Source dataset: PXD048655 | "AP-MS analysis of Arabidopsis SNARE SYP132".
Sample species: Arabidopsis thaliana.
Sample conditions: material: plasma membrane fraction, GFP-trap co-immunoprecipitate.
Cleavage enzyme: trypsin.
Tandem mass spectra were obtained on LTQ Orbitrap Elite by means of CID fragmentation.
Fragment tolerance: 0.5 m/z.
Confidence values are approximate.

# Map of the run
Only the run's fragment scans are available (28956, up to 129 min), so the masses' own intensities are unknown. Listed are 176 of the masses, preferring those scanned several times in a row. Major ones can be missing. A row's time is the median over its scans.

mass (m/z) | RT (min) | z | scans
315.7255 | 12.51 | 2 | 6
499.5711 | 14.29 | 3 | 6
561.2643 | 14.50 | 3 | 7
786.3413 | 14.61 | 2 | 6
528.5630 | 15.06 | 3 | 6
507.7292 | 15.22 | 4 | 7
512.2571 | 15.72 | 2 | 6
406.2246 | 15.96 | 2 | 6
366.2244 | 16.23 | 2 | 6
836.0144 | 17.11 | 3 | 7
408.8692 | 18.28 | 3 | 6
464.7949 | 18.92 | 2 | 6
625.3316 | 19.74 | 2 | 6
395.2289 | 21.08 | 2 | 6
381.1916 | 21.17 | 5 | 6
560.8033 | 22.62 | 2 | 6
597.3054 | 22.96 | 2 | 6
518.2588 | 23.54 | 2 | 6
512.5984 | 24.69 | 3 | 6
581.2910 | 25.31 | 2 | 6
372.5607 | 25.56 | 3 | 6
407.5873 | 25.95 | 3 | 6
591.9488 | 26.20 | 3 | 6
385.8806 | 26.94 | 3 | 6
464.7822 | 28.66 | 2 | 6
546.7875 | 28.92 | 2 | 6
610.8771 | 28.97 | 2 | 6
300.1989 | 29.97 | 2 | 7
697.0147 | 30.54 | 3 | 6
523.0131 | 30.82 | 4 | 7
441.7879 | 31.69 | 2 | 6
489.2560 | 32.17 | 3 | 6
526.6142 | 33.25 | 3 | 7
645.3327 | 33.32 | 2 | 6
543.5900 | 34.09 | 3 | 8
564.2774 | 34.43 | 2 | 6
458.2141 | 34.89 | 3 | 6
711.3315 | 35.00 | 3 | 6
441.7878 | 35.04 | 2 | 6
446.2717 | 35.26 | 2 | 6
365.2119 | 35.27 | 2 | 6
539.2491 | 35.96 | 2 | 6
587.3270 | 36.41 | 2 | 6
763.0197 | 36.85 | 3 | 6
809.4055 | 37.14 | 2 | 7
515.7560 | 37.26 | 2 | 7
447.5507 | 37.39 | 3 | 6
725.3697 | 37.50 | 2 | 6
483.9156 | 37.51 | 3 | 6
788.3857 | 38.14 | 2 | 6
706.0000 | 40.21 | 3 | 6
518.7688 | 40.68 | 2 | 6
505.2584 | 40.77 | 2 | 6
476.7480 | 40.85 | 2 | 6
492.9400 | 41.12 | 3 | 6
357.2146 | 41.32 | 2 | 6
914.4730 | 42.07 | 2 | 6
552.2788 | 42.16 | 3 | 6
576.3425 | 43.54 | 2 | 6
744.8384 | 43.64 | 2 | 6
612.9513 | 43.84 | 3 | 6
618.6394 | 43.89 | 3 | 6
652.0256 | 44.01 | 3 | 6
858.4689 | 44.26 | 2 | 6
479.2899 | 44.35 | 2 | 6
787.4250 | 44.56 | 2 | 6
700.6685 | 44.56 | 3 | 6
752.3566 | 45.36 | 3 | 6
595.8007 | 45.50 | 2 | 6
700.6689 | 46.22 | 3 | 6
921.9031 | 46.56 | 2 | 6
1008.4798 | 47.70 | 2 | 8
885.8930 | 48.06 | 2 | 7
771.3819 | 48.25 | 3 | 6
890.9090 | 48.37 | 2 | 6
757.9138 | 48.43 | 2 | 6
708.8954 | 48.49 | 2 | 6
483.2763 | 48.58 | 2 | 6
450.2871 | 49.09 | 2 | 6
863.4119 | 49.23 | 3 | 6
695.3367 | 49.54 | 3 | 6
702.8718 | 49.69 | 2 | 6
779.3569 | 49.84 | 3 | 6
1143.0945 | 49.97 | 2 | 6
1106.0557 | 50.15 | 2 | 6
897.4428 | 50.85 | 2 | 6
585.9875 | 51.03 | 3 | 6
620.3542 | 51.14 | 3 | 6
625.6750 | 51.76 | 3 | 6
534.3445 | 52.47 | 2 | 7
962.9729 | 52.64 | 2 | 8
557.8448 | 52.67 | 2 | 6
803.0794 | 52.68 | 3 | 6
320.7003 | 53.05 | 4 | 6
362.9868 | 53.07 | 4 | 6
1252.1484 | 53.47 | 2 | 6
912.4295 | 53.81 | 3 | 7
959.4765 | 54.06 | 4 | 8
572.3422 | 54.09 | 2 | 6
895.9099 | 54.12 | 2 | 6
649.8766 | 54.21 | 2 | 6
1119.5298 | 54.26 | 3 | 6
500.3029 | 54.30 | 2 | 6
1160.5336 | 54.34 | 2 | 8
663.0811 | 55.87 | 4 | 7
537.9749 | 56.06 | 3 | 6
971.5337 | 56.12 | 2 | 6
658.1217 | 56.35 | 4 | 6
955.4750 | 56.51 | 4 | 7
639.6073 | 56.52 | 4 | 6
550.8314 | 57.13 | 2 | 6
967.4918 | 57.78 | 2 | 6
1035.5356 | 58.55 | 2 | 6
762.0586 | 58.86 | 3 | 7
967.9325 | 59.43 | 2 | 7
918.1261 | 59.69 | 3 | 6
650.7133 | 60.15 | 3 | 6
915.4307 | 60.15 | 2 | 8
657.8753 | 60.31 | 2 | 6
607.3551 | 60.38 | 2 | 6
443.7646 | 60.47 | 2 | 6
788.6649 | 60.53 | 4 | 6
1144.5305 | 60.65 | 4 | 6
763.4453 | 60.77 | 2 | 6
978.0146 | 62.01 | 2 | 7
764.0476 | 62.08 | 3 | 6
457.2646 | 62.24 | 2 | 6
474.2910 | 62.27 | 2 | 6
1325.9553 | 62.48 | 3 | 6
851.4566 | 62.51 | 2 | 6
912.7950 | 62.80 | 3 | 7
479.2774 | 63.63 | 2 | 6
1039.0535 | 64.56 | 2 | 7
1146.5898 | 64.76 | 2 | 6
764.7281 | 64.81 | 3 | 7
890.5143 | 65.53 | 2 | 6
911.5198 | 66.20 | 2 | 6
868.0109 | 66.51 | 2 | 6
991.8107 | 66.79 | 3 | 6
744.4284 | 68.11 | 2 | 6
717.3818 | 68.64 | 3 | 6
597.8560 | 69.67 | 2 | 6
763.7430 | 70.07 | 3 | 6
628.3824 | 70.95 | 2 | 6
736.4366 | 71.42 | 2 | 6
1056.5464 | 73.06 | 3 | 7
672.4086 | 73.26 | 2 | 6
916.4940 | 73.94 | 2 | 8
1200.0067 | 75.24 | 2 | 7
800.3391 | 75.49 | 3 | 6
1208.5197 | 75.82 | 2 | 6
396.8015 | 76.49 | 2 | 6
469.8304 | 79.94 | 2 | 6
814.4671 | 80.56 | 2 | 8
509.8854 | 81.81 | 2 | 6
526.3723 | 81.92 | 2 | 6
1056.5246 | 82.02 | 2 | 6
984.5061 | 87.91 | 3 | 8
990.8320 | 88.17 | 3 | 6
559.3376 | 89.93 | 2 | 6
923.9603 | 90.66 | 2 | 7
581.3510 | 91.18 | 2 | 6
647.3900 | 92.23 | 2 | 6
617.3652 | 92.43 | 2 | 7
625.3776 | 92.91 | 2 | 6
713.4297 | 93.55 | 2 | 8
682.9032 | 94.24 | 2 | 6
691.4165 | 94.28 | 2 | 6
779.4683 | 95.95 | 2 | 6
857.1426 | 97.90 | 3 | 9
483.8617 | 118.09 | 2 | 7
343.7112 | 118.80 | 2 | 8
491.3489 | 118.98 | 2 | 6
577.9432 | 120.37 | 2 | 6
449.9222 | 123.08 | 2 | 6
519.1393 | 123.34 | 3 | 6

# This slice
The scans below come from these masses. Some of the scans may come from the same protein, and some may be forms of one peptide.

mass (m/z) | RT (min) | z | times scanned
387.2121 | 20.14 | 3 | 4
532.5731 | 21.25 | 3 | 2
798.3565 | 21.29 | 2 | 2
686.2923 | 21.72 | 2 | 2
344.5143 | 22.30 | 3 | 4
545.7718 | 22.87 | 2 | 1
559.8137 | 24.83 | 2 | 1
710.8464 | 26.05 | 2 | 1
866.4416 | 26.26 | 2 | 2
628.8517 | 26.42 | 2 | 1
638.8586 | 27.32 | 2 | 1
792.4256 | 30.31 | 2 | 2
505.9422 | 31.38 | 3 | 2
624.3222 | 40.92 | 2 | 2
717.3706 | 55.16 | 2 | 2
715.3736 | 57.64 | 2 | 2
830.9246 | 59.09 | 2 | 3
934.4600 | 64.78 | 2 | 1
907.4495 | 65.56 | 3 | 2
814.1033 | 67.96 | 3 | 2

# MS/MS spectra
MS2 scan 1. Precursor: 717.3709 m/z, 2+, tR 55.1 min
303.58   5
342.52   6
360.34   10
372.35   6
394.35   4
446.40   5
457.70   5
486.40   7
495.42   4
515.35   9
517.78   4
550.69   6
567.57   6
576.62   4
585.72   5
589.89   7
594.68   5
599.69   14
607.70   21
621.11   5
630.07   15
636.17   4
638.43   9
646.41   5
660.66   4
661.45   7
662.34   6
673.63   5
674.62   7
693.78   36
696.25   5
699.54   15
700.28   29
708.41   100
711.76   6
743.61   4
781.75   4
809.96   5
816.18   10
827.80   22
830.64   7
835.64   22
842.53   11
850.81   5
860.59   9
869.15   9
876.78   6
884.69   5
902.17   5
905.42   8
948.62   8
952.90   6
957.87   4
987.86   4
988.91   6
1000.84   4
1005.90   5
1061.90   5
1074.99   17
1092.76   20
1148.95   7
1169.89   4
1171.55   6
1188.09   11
Putative IDs:
  VEISGLDIGW[Trp->Kynurenin]GQR, probability 90%
Protein: Phosphoglucan phosphatase DSP4, chloroplastic (DSP4, Q9FEB5)
Peak annotations: 303.58 = y2 | 360.34 = y3 | 486.40 = b5 | 550.69 = y4 | 599.69 = b6 | 607.70 = y5 | 708.41 = p-H2O++ | 827.80 = b8 | 835.64 = y7 | 884.69 = b9 | 948.62 = y8 | 987.86 = y9-H2O | 1092.76 = y10

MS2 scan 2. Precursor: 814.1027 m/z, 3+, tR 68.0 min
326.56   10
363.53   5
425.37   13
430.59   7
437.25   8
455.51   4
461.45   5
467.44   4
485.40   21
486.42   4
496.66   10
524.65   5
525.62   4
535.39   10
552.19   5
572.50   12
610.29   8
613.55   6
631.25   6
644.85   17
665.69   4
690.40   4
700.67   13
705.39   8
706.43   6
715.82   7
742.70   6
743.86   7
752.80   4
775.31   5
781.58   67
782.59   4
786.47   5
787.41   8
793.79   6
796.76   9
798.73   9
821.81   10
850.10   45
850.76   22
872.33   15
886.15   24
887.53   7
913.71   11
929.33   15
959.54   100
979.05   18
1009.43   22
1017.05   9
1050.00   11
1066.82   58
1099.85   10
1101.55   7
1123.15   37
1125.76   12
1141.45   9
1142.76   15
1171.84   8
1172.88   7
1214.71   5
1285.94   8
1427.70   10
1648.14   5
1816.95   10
Putative IDs:
  VPIDVFAGITDEDAAKVVDGLAPK, probability 90%
Protein: Succinate--CoA ligase [ADP-forming] subunit beta, mitochondrial (At2g20420, O82662)
Peak annotations: 425.37 = b4 | 467.44 = y5-H2O | 485.40 = y5 | 486.42 = y5 isotope | 705.39 = y14-H2O++ or y21-H2O+++ | 798.73 = y8 | 821.81 = y16++ or b16++ | 850.10 = y17++ | 1427.70 = y14

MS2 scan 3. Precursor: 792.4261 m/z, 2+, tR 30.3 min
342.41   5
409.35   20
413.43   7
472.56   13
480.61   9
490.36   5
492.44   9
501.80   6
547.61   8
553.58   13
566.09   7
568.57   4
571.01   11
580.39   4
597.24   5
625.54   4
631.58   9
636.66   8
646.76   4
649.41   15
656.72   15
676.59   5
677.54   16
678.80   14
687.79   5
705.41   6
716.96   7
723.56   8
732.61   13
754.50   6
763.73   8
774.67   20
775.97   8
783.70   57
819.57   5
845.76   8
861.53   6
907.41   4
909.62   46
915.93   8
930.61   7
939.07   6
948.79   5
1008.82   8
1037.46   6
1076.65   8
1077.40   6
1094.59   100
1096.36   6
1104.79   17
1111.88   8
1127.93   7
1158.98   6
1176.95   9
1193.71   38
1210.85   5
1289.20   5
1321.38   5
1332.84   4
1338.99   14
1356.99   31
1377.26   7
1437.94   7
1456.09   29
Putative IDs:
  KVYVGQGESGVAYVK, probability 99%
Protein: Myrosinase-binding protein 1 (MBP1, Q9SAV0)
Peak annotations: 409.35 = y3 | 472.56 = b4-H2O | 480.61 = y4 | 490.36 = b4 | 547.61 = b5 | 636.66 = y6 | 723.56 = y7 | 732.61 = b7 | 783.70 = p-H2O++ | 861.53 = b8 | 909.62 = y9 | 930.61 = b9-H2O | 948.79 = b9 | 1094.59 = y11 | 1104.79 = b11 | 1193.71 = y12 | 1338.99 = b13 | 1356.99 = y13 | 1456.09 = y14

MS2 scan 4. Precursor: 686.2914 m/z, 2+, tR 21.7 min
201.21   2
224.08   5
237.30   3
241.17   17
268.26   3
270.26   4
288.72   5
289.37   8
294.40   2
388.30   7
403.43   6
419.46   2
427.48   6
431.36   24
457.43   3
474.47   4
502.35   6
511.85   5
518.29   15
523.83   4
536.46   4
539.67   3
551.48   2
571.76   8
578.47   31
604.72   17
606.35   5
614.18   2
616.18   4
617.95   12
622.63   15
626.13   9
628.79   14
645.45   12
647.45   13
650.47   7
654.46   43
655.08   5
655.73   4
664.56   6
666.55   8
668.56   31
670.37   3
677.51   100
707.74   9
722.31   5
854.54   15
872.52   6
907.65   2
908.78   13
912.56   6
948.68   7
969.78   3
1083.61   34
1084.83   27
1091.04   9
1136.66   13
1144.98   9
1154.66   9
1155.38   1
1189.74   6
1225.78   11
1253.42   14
Putative IDs:
  DTADDM[Oxidation]TAM[Oxidation]VAAK, probability 99%
Protein: Arginase 2, chloroplastic/mitochondrial (ARGAH2, Q9ZPF5)
Peak annotations: 270.26 = b3-H2O | 289.37 = y3 | 388.30 = y4 | 403.43 = b4 | 518.29 = b5 | 578.47 = y11++ | 647.45 = b6-H2O | 677.51 = p-H2O++ | 707.74 = y7 | 854.54 = y8 | 969.78 = y9 | 1083.61 = b10 | 1136.66 = b11-H2O | 1154.66 = b11 | 1225.78 = b12

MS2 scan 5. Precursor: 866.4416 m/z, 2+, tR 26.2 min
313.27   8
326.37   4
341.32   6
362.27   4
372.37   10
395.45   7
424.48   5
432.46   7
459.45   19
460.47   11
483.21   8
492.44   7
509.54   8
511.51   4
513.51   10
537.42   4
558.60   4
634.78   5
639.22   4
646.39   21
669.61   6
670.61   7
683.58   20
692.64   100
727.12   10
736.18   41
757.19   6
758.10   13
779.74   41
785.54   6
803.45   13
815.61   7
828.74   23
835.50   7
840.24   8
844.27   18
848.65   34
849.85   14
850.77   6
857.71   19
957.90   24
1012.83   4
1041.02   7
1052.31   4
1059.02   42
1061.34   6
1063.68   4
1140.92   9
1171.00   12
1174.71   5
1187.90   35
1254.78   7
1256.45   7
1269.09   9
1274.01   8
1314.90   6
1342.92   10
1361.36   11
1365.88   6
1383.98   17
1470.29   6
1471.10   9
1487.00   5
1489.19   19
Putative IDs:
  SSSSPVETEAAQVSKPK, probability 99%
Protein: Alpha-amylase 3, chloroplastic (AMY3, Q94A41)
Peak annotations: 372.37 = y3 | 459.45 = y4 | 558.60 = y5 | 646.39 = a7 | 669.61 = y6-NH3 | 683.58 = y13-H2O++ | 692.64 = y13++ | 727.12 = y14-H2O++ | 736.18 = y14++ | 779.74 = y15++ | 828.74 = y8 | 857.71 = p-H2O++ | 957.90 = y9 | 1059.02 = y10 | 1174.71 = b12 | 1187.90 = y11 | 1274.01 = b13 | 1342.92 = b14-H2O | 1365.88 = y13-H2O | 1383.98 = y13 | 1471.10 = y14 | 1489.19 = b15

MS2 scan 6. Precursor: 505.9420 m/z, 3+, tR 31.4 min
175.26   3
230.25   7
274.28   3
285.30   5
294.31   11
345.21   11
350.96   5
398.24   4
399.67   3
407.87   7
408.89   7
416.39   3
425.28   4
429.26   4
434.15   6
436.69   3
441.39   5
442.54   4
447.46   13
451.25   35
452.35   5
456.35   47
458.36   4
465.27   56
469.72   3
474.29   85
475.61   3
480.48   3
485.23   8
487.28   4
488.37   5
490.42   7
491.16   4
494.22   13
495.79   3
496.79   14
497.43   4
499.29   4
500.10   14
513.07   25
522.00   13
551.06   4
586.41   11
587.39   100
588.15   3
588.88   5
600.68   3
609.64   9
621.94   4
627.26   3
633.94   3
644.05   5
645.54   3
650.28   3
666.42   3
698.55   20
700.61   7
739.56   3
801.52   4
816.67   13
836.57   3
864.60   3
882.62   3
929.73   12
Putative IDs:
  TKGEAGTGNIIEAVR, probability 99%
Protein: Pyridoxal 5'-phosphate synthase subunit PDX1.3 (PDX13, Q8L940)
Peak annotations: 175.26 = y1 | 230.25 = b2 | 274.28 = y2 | 294.31 = y5++ | 345.21 = y3 | 407.87 = y7++ | 416.39 = b4 | 456.35 = b10-H2O++ or y4-H2O | 465.27 = b10++ | 474.29 = y4 | 487.28 = b5 | 500.10 = p-H2O+++ | 513.07 = b11-H2O++ | 522.00 = b11++ | 551.06 = y11++ | 586.41 = b12++ | 587.39 = y5 | 621.94 = b13++ | 644.05 = y13++ | 645.54 = b7 | 700.61 = y6 | 816.67 = b9 | 929.73 = b10

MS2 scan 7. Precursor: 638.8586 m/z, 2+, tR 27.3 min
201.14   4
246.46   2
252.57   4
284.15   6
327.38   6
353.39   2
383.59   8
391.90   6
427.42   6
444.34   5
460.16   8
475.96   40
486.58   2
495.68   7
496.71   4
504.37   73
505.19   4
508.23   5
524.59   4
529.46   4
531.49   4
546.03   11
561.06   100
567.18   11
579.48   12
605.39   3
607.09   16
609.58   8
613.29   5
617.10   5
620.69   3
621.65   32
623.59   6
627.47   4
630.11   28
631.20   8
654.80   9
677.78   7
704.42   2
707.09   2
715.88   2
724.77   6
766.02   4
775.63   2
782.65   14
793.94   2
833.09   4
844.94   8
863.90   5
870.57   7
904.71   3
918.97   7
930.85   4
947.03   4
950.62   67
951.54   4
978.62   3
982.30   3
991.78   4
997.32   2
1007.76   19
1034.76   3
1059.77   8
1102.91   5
Putative IDs:
  GVLGPAQTGHIAR, probability 99%
Protein: Dimethylallyl, adenosine tRNA methylthiotransferase (At1g62780, Q8VY70)
Peak annotations: 246.46 = y2 | 252.57 = b3-H2O | 327.38 = b4 | 460.16 = b10++ | 475.96 = y9++ | 504.37 = y10++ | 561.06 = y11++ | 623.59 = b7 | 630.11 = p-H2O++ | 654.80 = y6 | 724.77 = b8 | 782.65 = y7 | 950.62 = y9 | 951.54 = y9 isotope | 1007.76 = y10

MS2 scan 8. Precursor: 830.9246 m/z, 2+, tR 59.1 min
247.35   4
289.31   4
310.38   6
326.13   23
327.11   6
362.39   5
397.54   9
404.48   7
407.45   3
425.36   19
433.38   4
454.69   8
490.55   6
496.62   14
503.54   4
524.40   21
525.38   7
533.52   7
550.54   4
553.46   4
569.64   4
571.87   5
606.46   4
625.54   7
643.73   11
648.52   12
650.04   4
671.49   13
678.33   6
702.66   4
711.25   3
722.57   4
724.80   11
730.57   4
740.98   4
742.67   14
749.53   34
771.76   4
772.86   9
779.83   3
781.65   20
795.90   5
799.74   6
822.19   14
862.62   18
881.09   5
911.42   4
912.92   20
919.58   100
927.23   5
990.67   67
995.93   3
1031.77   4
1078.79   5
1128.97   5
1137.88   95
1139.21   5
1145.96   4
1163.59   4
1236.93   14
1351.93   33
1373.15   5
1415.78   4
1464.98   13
Putative IDs:
  VPIDVFAGITDEDAAK, probability 99%
Protein: Succinate--CoA ligase [ADP-forming] subunit beta, mitochondrial (At2g20420, O82662)
Peak annotations: 289.31 = y3 | 310.38 = b3 | 397.54 = a4 | 404.48 = y4 | 407.45 = b4-H2O | 425.36 = b4 | 496.62 = a5 | 524.40 = b5 | 525.38 = b5 isotope | 533.52 = y5 | 569.64 = y11++ | 643.73 = a6 | 648.52 = y6 | 671.49 = b6 | 742.67 = b7 | 749.53 = y7 | 772.86 = y15-H2O++ | 781.65 = b8-H2O or y15++ | 799.74 = b8 | 822.19 = p-H2O++ | 862.62 = y8 | 912.92 = b9 | 919.58 = y9 | 990.67 = y10 | 995.93 = b10-H2O | 1128.97 = b11 | 1137.88 = y11 | 1236.93 = y12 | 1351.93 = y13 | 1464.98 = y14

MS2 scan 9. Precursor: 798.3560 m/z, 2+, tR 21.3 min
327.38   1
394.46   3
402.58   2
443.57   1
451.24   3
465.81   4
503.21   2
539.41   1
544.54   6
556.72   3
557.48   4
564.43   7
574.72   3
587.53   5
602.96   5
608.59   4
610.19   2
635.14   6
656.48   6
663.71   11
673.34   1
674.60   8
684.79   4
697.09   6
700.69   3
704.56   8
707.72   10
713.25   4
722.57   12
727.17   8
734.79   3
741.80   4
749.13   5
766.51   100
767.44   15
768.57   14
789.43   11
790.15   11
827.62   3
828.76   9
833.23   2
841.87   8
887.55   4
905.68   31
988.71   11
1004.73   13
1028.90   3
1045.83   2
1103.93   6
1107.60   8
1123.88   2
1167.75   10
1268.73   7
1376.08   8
Putative IDs:
  NGGVTYVHC[Carbamidomethyl]TAGM[Oxidation]GR, probability 99%
Protein: Phosphoglucan phosphatase DSP4, chloroplastic (DSP4, Q9FEB5)
Peak annotations: 503.21 = y9++ | 564.43 = a6 | 608.59 = y6 | 635.14 = y11++ | 674.60 = b7-NH3 | 684.79 = y12++ | 713.25 = y13++ | 741.80 = y14++ | 768.57 = y7 | 789.43 = p-H2O++ | 828.76 = b8 | 887.55 = y8-H2O | 905.68 = y8 | 988.71 = b9 | 1004.73 = y9 | 1167.75 = y10 | 1268.73 = y11

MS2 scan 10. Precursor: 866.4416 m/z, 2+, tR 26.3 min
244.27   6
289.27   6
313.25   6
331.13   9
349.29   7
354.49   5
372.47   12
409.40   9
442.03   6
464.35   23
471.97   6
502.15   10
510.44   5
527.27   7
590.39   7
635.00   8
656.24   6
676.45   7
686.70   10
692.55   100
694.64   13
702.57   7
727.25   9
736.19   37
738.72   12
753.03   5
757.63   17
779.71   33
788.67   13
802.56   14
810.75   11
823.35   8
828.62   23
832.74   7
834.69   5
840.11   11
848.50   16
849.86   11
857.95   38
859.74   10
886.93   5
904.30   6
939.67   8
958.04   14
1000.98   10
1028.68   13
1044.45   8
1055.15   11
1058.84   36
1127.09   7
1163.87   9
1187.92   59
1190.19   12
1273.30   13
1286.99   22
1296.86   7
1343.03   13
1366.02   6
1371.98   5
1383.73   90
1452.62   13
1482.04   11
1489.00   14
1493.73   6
The same precursor as scan 5 and at about the same time. Shared peaks include that scan's y3, y8, y10, y11, y13, y13++, y14++ and y15++.
Putative IDs:
  SSSSPVETEAAQVSKPK, probability 99%
Protein: Alpha-amylase 3, chloroplastic (AMY3, Q94A41)
Peak annotations: 331.13 = b4-H2O | 349.29 = b4 | 354.49 = y3-H2O | 372.47 = y3 | 527.27 = b6-H2O | 635.00 = y12-H2O++ | 686.70 = y6 | 692.55 = y13++ | 727.25 = y14-H2O++ | 736.19 = y14++ | 757.63 = y7 | 779.71 = y15++ | 810.75 = y8-H2O | 823.35 = y16++ | 828.62 = y8 | 939.67 = y9-H2O | 1028.68 = b11-H2O | 1058.84 = y10 | 1187.92 = y11 | 1286.99 = y12 | 1366.02 = y13-H2O | 1383.73 = y13 | 1489.00 = b15

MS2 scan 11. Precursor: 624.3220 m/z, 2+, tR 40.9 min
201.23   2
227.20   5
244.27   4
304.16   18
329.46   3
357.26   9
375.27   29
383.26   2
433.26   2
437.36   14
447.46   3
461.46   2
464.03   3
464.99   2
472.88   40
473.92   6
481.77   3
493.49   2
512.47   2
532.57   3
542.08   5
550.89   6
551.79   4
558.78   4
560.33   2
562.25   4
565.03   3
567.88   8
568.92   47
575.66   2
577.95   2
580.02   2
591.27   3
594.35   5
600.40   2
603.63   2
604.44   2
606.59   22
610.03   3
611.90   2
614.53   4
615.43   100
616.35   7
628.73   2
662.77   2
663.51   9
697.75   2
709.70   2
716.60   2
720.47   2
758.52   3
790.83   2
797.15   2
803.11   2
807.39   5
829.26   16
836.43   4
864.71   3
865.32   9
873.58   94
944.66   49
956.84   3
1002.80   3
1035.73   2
Putative IDs:
  LW[Trp->Kynurenin]APITDSNAR, probability 90%
Protein: Delta-1-pyrroline-5-carboxylate synthase A (P5CSA, P54887)
Peak annotations: 304.16 = b2 | 357.26 = b3-H2O | 375.27 = b3 | 437.36 = y8++ | 447.46 = y4 | 472.88 = y9++ | 562.25 = y5 | 567.88 = y10++ | 615.43 = p-H2O++ | 663.51 = y6 | 758.52 = y7-H2O | 873.58 = y8 | 944.66 = y9

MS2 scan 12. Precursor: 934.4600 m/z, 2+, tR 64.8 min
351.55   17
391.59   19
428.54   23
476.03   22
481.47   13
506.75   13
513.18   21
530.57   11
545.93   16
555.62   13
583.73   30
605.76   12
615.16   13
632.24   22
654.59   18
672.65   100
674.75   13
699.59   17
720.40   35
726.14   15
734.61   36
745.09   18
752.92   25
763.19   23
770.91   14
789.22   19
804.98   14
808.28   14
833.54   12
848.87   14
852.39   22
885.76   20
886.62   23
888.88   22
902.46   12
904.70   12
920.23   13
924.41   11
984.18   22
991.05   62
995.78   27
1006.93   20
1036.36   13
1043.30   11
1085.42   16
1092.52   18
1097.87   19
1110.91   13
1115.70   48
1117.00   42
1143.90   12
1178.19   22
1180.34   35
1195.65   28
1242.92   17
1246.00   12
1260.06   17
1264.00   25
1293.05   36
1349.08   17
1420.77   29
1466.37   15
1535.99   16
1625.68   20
Putative IDs: not identified

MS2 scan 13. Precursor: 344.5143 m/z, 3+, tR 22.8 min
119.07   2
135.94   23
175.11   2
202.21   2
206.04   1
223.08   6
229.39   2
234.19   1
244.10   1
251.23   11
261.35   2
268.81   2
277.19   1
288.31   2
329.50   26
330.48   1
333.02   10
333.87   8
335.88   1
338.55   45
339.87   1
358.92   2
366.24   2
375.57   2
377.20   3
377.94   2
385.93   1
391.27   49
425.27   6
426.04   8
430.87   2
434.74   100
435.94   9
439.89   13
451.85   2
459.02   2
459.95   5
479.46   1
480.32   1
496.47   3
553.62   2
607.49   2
Putative IDs:
  YSDIQHIR, probability 99%
Protein: Phosphoglucan phosphatase DSP4, chloroplastic (DSP4, Q9FEB5)
Peak annotations: 251.23 = b2 | 338.55 = p-H2O+++ | 366.24 = b3 | 391.27 = y6++ | 425.27 = y3 | 426.04 = y7-H2O++ | 434.74 = y7++

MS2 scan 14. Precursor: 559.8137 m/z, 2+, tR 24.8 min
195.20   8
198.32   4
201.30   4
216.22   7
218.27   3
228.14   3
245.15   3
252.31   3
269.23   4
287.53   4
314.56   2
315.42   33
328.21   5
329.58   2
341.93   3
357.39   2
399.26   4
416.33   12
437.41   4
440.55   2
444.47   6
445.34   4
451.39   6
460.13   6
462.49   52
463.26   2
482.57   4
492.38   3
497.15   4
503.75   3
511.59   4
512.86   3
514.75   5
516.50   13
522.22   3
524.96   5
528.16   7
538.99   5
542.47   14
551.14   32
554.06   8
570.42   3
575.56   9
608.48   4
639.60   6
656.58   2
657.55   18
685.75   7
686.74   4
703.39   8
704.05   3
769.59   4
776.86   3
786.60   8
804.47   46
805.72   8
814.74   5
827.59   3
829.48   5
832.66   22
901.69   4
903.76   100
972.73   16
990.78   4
Putative IDs:
  SKAEQIFPAK, probability 99%
Protein: Epimerase family protein SDR39U1 homolog, chloroplastic (GC1, Q9SJU9)
Peak annotations: 198.32 = b2-H2O | 201.30 = y2-NH3 | 218.27 = y2 | 315.42 = y3 | 416.33 = b4 | 444.47 = y4-H2O | 462.49 = y4 | 516.50 = y9++ or a5 | 551.14 = p-H2O++ | 575.56 = y5 | 639.60 = b6-H2O | 657.55 = b6 | 786.60 = b7-H2O | 804.47 = b7 | 832.66 = y7 | 901.69 = b8 | 903.76 = y8 | 972.73 = b9

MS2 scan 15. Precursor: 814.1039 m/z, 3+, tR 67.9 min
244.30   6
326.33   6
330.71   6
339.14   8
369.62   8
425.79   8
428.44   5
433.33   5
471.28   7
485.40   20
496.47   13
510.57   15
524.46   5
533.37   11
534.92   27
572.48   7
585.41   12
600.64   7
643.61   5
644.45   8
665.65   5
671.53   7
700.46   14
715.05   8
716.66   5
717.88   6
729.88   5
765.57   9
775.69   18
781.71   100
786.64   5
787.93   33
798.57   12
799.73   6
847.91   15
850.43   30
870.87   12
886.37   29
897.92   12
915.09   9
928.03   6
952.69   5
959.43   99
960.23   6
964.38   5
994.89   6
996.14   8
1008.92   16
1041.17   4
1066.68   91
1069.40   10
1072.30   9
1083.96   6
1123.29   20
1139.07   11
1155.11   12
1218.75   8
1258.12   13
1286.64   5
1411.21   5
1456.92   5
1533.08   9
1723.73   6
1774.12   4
Same precursor as scan 2 and at about the same time. Recurring here: scan 2's y5, y8 and y17++.
Putative IDs:
  VPIDVFAGITDEDAAKVVDGLAPK, probability 99%
Protein: Succinate--CoA ligase [ADP-forming] subunit beta, mitochondrial (At2g20420, O82662)
Peak annotations: 244.30 = y2 | 428.44 = y4 | 485.40 = y5 | 496.47 = a5 | 510.57 = y15+++ | 524.46 = b5 | 534.92 = y11++ | 600.64 = y6 | 671.53 = b6 | 798.57 = y8 | 799.73 = y8 isotope | 850.43 = y17++ | 959.43 = y19++ | 1008.92 = y20++ | 1139.07 = b23-H2O++ or b23-NH3++

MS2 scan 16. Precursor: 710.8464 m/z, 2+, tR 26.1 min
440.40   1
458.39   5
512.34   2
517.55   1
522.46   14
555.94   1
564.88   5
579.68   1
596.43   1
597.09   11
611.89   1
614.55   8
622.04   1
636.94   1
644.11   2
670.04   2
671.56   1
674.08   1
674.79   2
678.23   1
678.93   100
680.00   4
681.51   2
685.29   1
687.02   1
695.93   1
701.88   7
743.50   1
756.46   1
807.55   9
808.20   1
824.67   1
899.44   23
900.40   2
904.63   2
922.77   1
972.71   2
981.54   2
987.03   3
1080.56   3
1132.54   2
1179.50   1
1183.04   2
Putative IDs:
  IDRNDAVDSM[Oxidation]LR, probability 99%
Protein: hypothetical protein (AT9943_LOCUS7852, A0A7G2EEC1)
Peak annotations: 522.46 = y4 | 597.09 = y10++ | 614.55 = b5 | 701.88 = p-H2O++ | 807.55 = y7 | 899.44 = b8 | 900.40 = b8 isotope

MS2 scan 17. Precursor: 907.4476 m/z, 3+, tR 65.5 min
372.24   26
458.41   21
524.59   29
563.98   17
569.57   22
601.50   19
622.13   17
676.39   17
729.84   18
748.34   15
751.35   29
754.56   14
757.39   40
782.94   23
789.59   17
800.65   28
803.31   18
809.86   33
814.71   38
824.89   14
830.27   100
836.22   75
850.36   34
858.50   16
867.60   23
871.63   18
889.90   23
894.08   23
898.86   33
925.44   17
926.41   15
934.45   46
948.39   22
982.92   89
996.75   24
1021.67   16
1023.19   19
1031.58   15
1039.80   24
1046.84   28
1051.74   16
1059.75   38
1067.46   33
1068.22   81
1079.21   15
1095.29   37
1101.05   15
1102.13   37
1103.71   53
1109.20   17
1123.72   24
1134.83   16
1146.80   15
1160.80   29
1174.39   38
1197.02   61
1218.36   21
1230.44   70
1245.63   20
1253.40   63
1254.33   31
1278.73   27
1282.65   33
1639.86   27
Putative IDs:
  TLADNAGLN[Deamidated]AM[Oxidation]EIIAALYTGHGSGNTK, probability 95%
Protein: T-complex protein 1 subunit theta (CCT8, Q94K05)
Peak annotations: 757.39 = y8 | 836.22 = y25+++ | 850.36 = b17++ | 858.50 = y9 | 889.90 = y17++ | 925.44 = y18++ or b10-NH3 | 982.92 = y19++ or b19++ | 1021.67 = y10 | 1039.80 = y20++ | 1068.22 = y21++ | 1103.71 = y22++ | 1160.80 = y23++ | 1218.36 = y24++ or b12 | 1253.40 = y25++ | 1278.73 = b26-H2O++

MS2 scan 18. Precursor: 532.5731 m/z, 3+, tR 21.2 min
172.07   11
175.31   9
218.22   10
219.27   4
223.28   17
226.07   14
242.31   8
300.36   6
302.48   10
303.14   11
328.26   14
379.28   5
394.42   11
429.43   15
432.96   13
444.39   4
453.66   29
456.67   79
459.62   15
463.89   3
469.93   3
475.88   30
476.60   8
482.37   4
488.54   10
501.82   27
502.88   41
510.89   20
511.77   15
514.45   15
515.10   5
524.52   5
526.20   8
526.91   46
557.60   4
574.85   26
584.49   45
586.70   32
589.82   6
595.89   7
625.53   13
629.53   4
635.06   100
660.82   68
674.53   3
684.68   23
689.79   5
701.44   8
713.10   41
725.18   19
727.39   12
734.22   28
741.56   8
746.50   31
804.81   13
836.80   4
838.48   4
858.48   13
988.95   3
Same neutral mass as scan 9, at another charge and at about the same time. The peaks in common include that scan's y9++, y11++, y12++, y13++ and y14++.
Putative IDs:
  NGGVTYVHC[Carbamidomethyl]TAGM[Oxidation]GR, probability 99%
Protein: Phosphoglucan phosphatase DSP4, chloroplastic (DSP4, Q9FEB5)
Peak annotations: 172.07 = b2 | 175.31 = y1 | 328.26 = b4 | 379.28 = y3 | 444.39 = y8-H2O++ | 453.66 = y8++ | 456.67 = y12+++ | 475.88 = y13+++ | 502.88 = y9++ | 526.91 = p-H2O+++ | 584.49 = y10++ | 635.06 = y11++ | 684.68 = y12++ | 713.10 = y13++ | 741.56 = y14++

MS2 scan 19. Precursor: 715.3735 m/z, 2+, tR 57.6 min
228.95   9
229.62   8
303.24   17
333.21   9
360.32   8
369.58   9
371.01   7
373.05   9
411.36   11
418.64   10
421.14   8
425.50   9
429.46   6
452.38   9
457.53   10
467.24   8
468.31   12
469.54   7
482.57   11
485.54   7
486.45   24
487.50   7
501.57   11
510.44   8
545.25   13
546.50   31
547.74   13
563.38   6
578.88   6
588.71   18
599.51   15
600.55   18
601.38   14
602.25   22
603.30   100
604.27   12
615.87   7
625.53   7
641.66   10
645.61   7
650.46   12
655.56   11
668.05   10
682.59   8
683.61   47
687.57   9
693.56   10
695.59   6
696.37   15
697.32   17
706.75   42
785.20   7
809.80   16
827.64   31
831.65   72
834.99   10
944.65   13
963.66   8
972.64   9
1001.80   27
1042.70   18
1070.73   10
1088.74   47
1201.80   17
Against scan 1, this peptide measures about 3.99 Da lighter. Shared peaks include that scan's b5, b6, b8, y2 and y3. Shifted by that mass: that scan's y4 to 546.50, y5 to 603.30, y7 to 831.65, y8 to 944.65, y10 to 1088.74.
Putative IDs:
  VEISGLDIGWGQR, probability 99%
Protein: Phosphoglucan phosphatase DSP4, chloroplastic (DSP4, Q9FEB5)
Peak annotations: 303.24 = y2 | 360.32 = y3 | 411.36 = b4-H2O | 429.46 = b4 | 486.45 = b5 | 487.50 = b5 isotope | 501.57 = y9++ | 546.50 = y4 | 599.51 = b6 | 603.30 = y5 | 604.27 = y5 isotope | 706.75 = p-H2O++ | 827.64 = b8 | 831.65 = y7 | 944.65 = y8 | 1001.80 = y9 | 1042.70 = a10 | 1070.73 = b10 | 1088.74 = y10 | 1201.80 = y11

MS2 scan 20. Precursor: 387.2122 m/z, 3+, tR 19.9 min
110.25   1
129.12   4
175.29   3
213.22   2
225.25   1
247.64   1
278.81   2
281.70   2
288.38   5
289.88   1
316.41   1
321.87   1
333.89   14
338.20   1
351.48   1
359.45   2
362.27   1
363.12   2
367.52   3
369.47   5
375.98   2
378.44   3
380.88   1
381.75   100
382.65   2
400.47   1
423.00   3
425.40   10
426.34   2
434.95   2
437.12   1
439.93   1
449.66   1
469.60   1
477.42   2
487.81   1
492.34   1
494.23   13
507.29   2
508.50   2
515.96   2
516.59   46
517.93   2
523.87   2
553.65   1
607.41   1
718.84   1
Relative to scan 13, the neutral mass is about 128.09 Da heavier. Shared peaks include that scan's y3 and y7++. Moved by the same mass: scan 13's b3 to 494.23 (b4 here).
Putative IDs:
  KYSDIQHIR, probability 99%
Protein: Phosphoglucan phosphatase DSP4, chloroplastic (DSP4, Q9FEB5)
Peak annotations: 175.29 = y1 | 213.22 = y3++ | 288.38 = y2 | 333.89 = y5++ | 359.45 = b6-H2O++ | 425.40 = y3 | 426.34 = y3 isotope | 434.95 = y7++ | 477.42 = b4-NH3 | 494.23 = b4 | 516.59 = y8++

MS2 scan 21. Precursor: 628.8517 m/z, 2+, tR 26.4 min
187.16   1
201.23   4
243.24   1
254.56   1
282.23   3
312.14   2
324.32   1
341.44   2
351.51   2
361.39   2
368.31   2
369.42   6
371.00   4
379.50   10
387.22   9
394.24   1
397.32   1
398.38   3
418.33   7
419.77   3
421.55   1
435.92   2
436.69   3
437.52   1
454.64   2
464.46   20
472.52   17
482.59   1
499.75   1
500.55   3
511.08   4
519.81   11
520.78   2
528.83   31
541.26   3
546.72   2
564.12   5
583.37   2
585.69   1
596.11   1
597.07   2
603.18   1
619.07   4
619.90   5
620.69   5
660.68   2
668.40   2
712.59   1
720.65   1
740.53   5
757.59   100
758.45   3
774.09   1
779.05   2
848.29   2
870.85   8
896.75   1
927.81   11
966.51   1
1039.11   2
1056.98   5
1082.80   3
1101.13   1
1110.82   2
Putative IDs:
  SLEGLPNKGSVR, probability 99%
Protein: Polyketide cyclase/dehydrase and lipid transport superfamily protein (At1g02475, Q94K52)
Peak annotations: 201.23 = b2 | 361.39 = y3 | 369.42 = b4-H2O | 379.50 = y7++ | 387.22 = b4 | 418.33 = y4 | 464.46 = y9++ | 472.52 = a5 | 500.55 = b5 | 528.83 = y10++ | 546.72 = y5 | 740.53 = y7-NH3 | 757.59 = y7 | 758.45 = y7 isotope | 870.85 = y8 | 927.81 = y9 | 1082.80 = b11

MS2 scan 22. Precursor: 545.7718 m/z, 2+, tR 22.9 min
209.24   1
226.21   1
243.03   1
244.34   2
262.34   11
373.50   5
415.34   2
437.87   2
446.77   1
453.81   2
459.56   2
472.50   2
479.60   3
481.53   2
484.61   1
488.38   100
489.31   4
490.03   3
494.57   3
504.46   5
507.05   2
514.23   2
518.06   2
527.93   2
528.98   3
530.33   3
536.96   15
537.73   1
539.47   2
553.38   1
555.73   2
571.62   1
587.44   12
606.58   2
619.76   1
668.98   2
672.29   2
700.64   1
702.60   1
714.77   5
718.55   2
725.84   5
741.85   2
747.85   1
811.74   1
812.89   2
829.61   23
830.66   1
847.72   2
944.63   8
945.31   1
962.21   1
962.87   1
Putative IDs:
  DTRVDLEDK, probability 99%
Protein: Alpha-glucan phosphorylase 2, cytosolic (PHS2, Q9SD76)
Peak annotations: 262.34 = y2 | 373.50 = b3 | 437.87 = y7++ | 479.60 = y8-H2O++ | 488.38 = y8++ | 504.46 = y4 | 536.96 = p-H2O++ | 587.44 = b5 | 718.55 = y6 | 829.61 = b7 | 830.66 = b7 isotope | 944.63 = b8

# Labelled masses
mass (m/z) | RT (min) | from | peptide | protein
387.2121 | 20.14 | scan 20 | KYSDIQHIR | DSP4
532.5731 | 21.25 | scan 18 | NGGVTYVHC[Carbamidomethyl]TAGM[Oxidation]GR | DSP4
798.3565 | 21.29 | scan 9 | NGGVTYVHC[Carbamidomethyl]TAGM[Oxidation]GR | DSP4
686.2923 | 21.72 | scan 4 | DTADDM[Oxidation]TAM[Oxidation]VAAK | ARGAH2
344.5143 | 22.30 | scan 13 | YSDIQHIR | DSP4
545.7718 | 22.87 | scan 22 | DTRVDLEDK | PHS2
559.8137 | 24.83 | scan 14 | SKAEQIFPAK | GC1
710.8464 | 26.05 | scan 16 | IDRNDAVDSM[Oxidation]LR | hypothetical protein (A0A7G2EEC1)
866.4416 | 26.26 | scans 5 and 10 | SSSSPVETEAAQVSKPK | AMY3
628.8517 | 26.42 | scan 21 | SLEGLPNKGSVR | Polyketide cyclase/dehydrase and lipid transport superfamily protein (Q94K52)
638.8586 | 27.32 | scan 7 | GVLGPAQTGHIAR | Dimethylallyl, adenosine tRNA methylthiotransferase (Q8VY70)
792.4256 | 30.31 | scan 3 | KVYVGQGESGVAYVK | MBP1
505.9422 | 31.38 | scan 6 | TKGEAGTGNIIEAVR | PDX13
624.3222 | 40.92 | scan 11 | LW[Trp->Kynurenin]APITDSNAR | P5CSA
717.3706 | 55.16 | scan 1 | VEISGLDIGW[Trp->Kynurenin]GQR | DSP4
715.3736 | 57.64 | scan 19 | VEISGLDIGWGQR | DSP4
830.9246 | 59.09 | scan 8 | VPIDVFAGITDEDAAK | At2g20420
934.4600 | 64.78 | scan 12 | unassigned | -
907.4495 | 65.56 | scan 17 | TLADNAGLN[Deamidated]AM[Oxidation]EIIAALYTGHGSGNTK | CCT8
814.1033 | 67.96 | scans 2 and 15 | VPIDVFAGITDEDAAKVVDGLAPK | At2g20420

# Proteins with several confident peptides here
- Scans 1, 9, 13, 18, 19 and 20: 4 peptides of Phosphoglucan phosphatase DSP4, chloroplastic (DSP4, Q9FEB5). These scans cover residues 153-161, 190-204 and 269-281 of its 379 residues.
- Scans 2, 8 and 15: 2 peptides of Succinate--CoA ligase [ADP-forming] subunit beta, mitochondrial (At2g20420, O82662). These scans cover residues 181-204 of its 421 residues.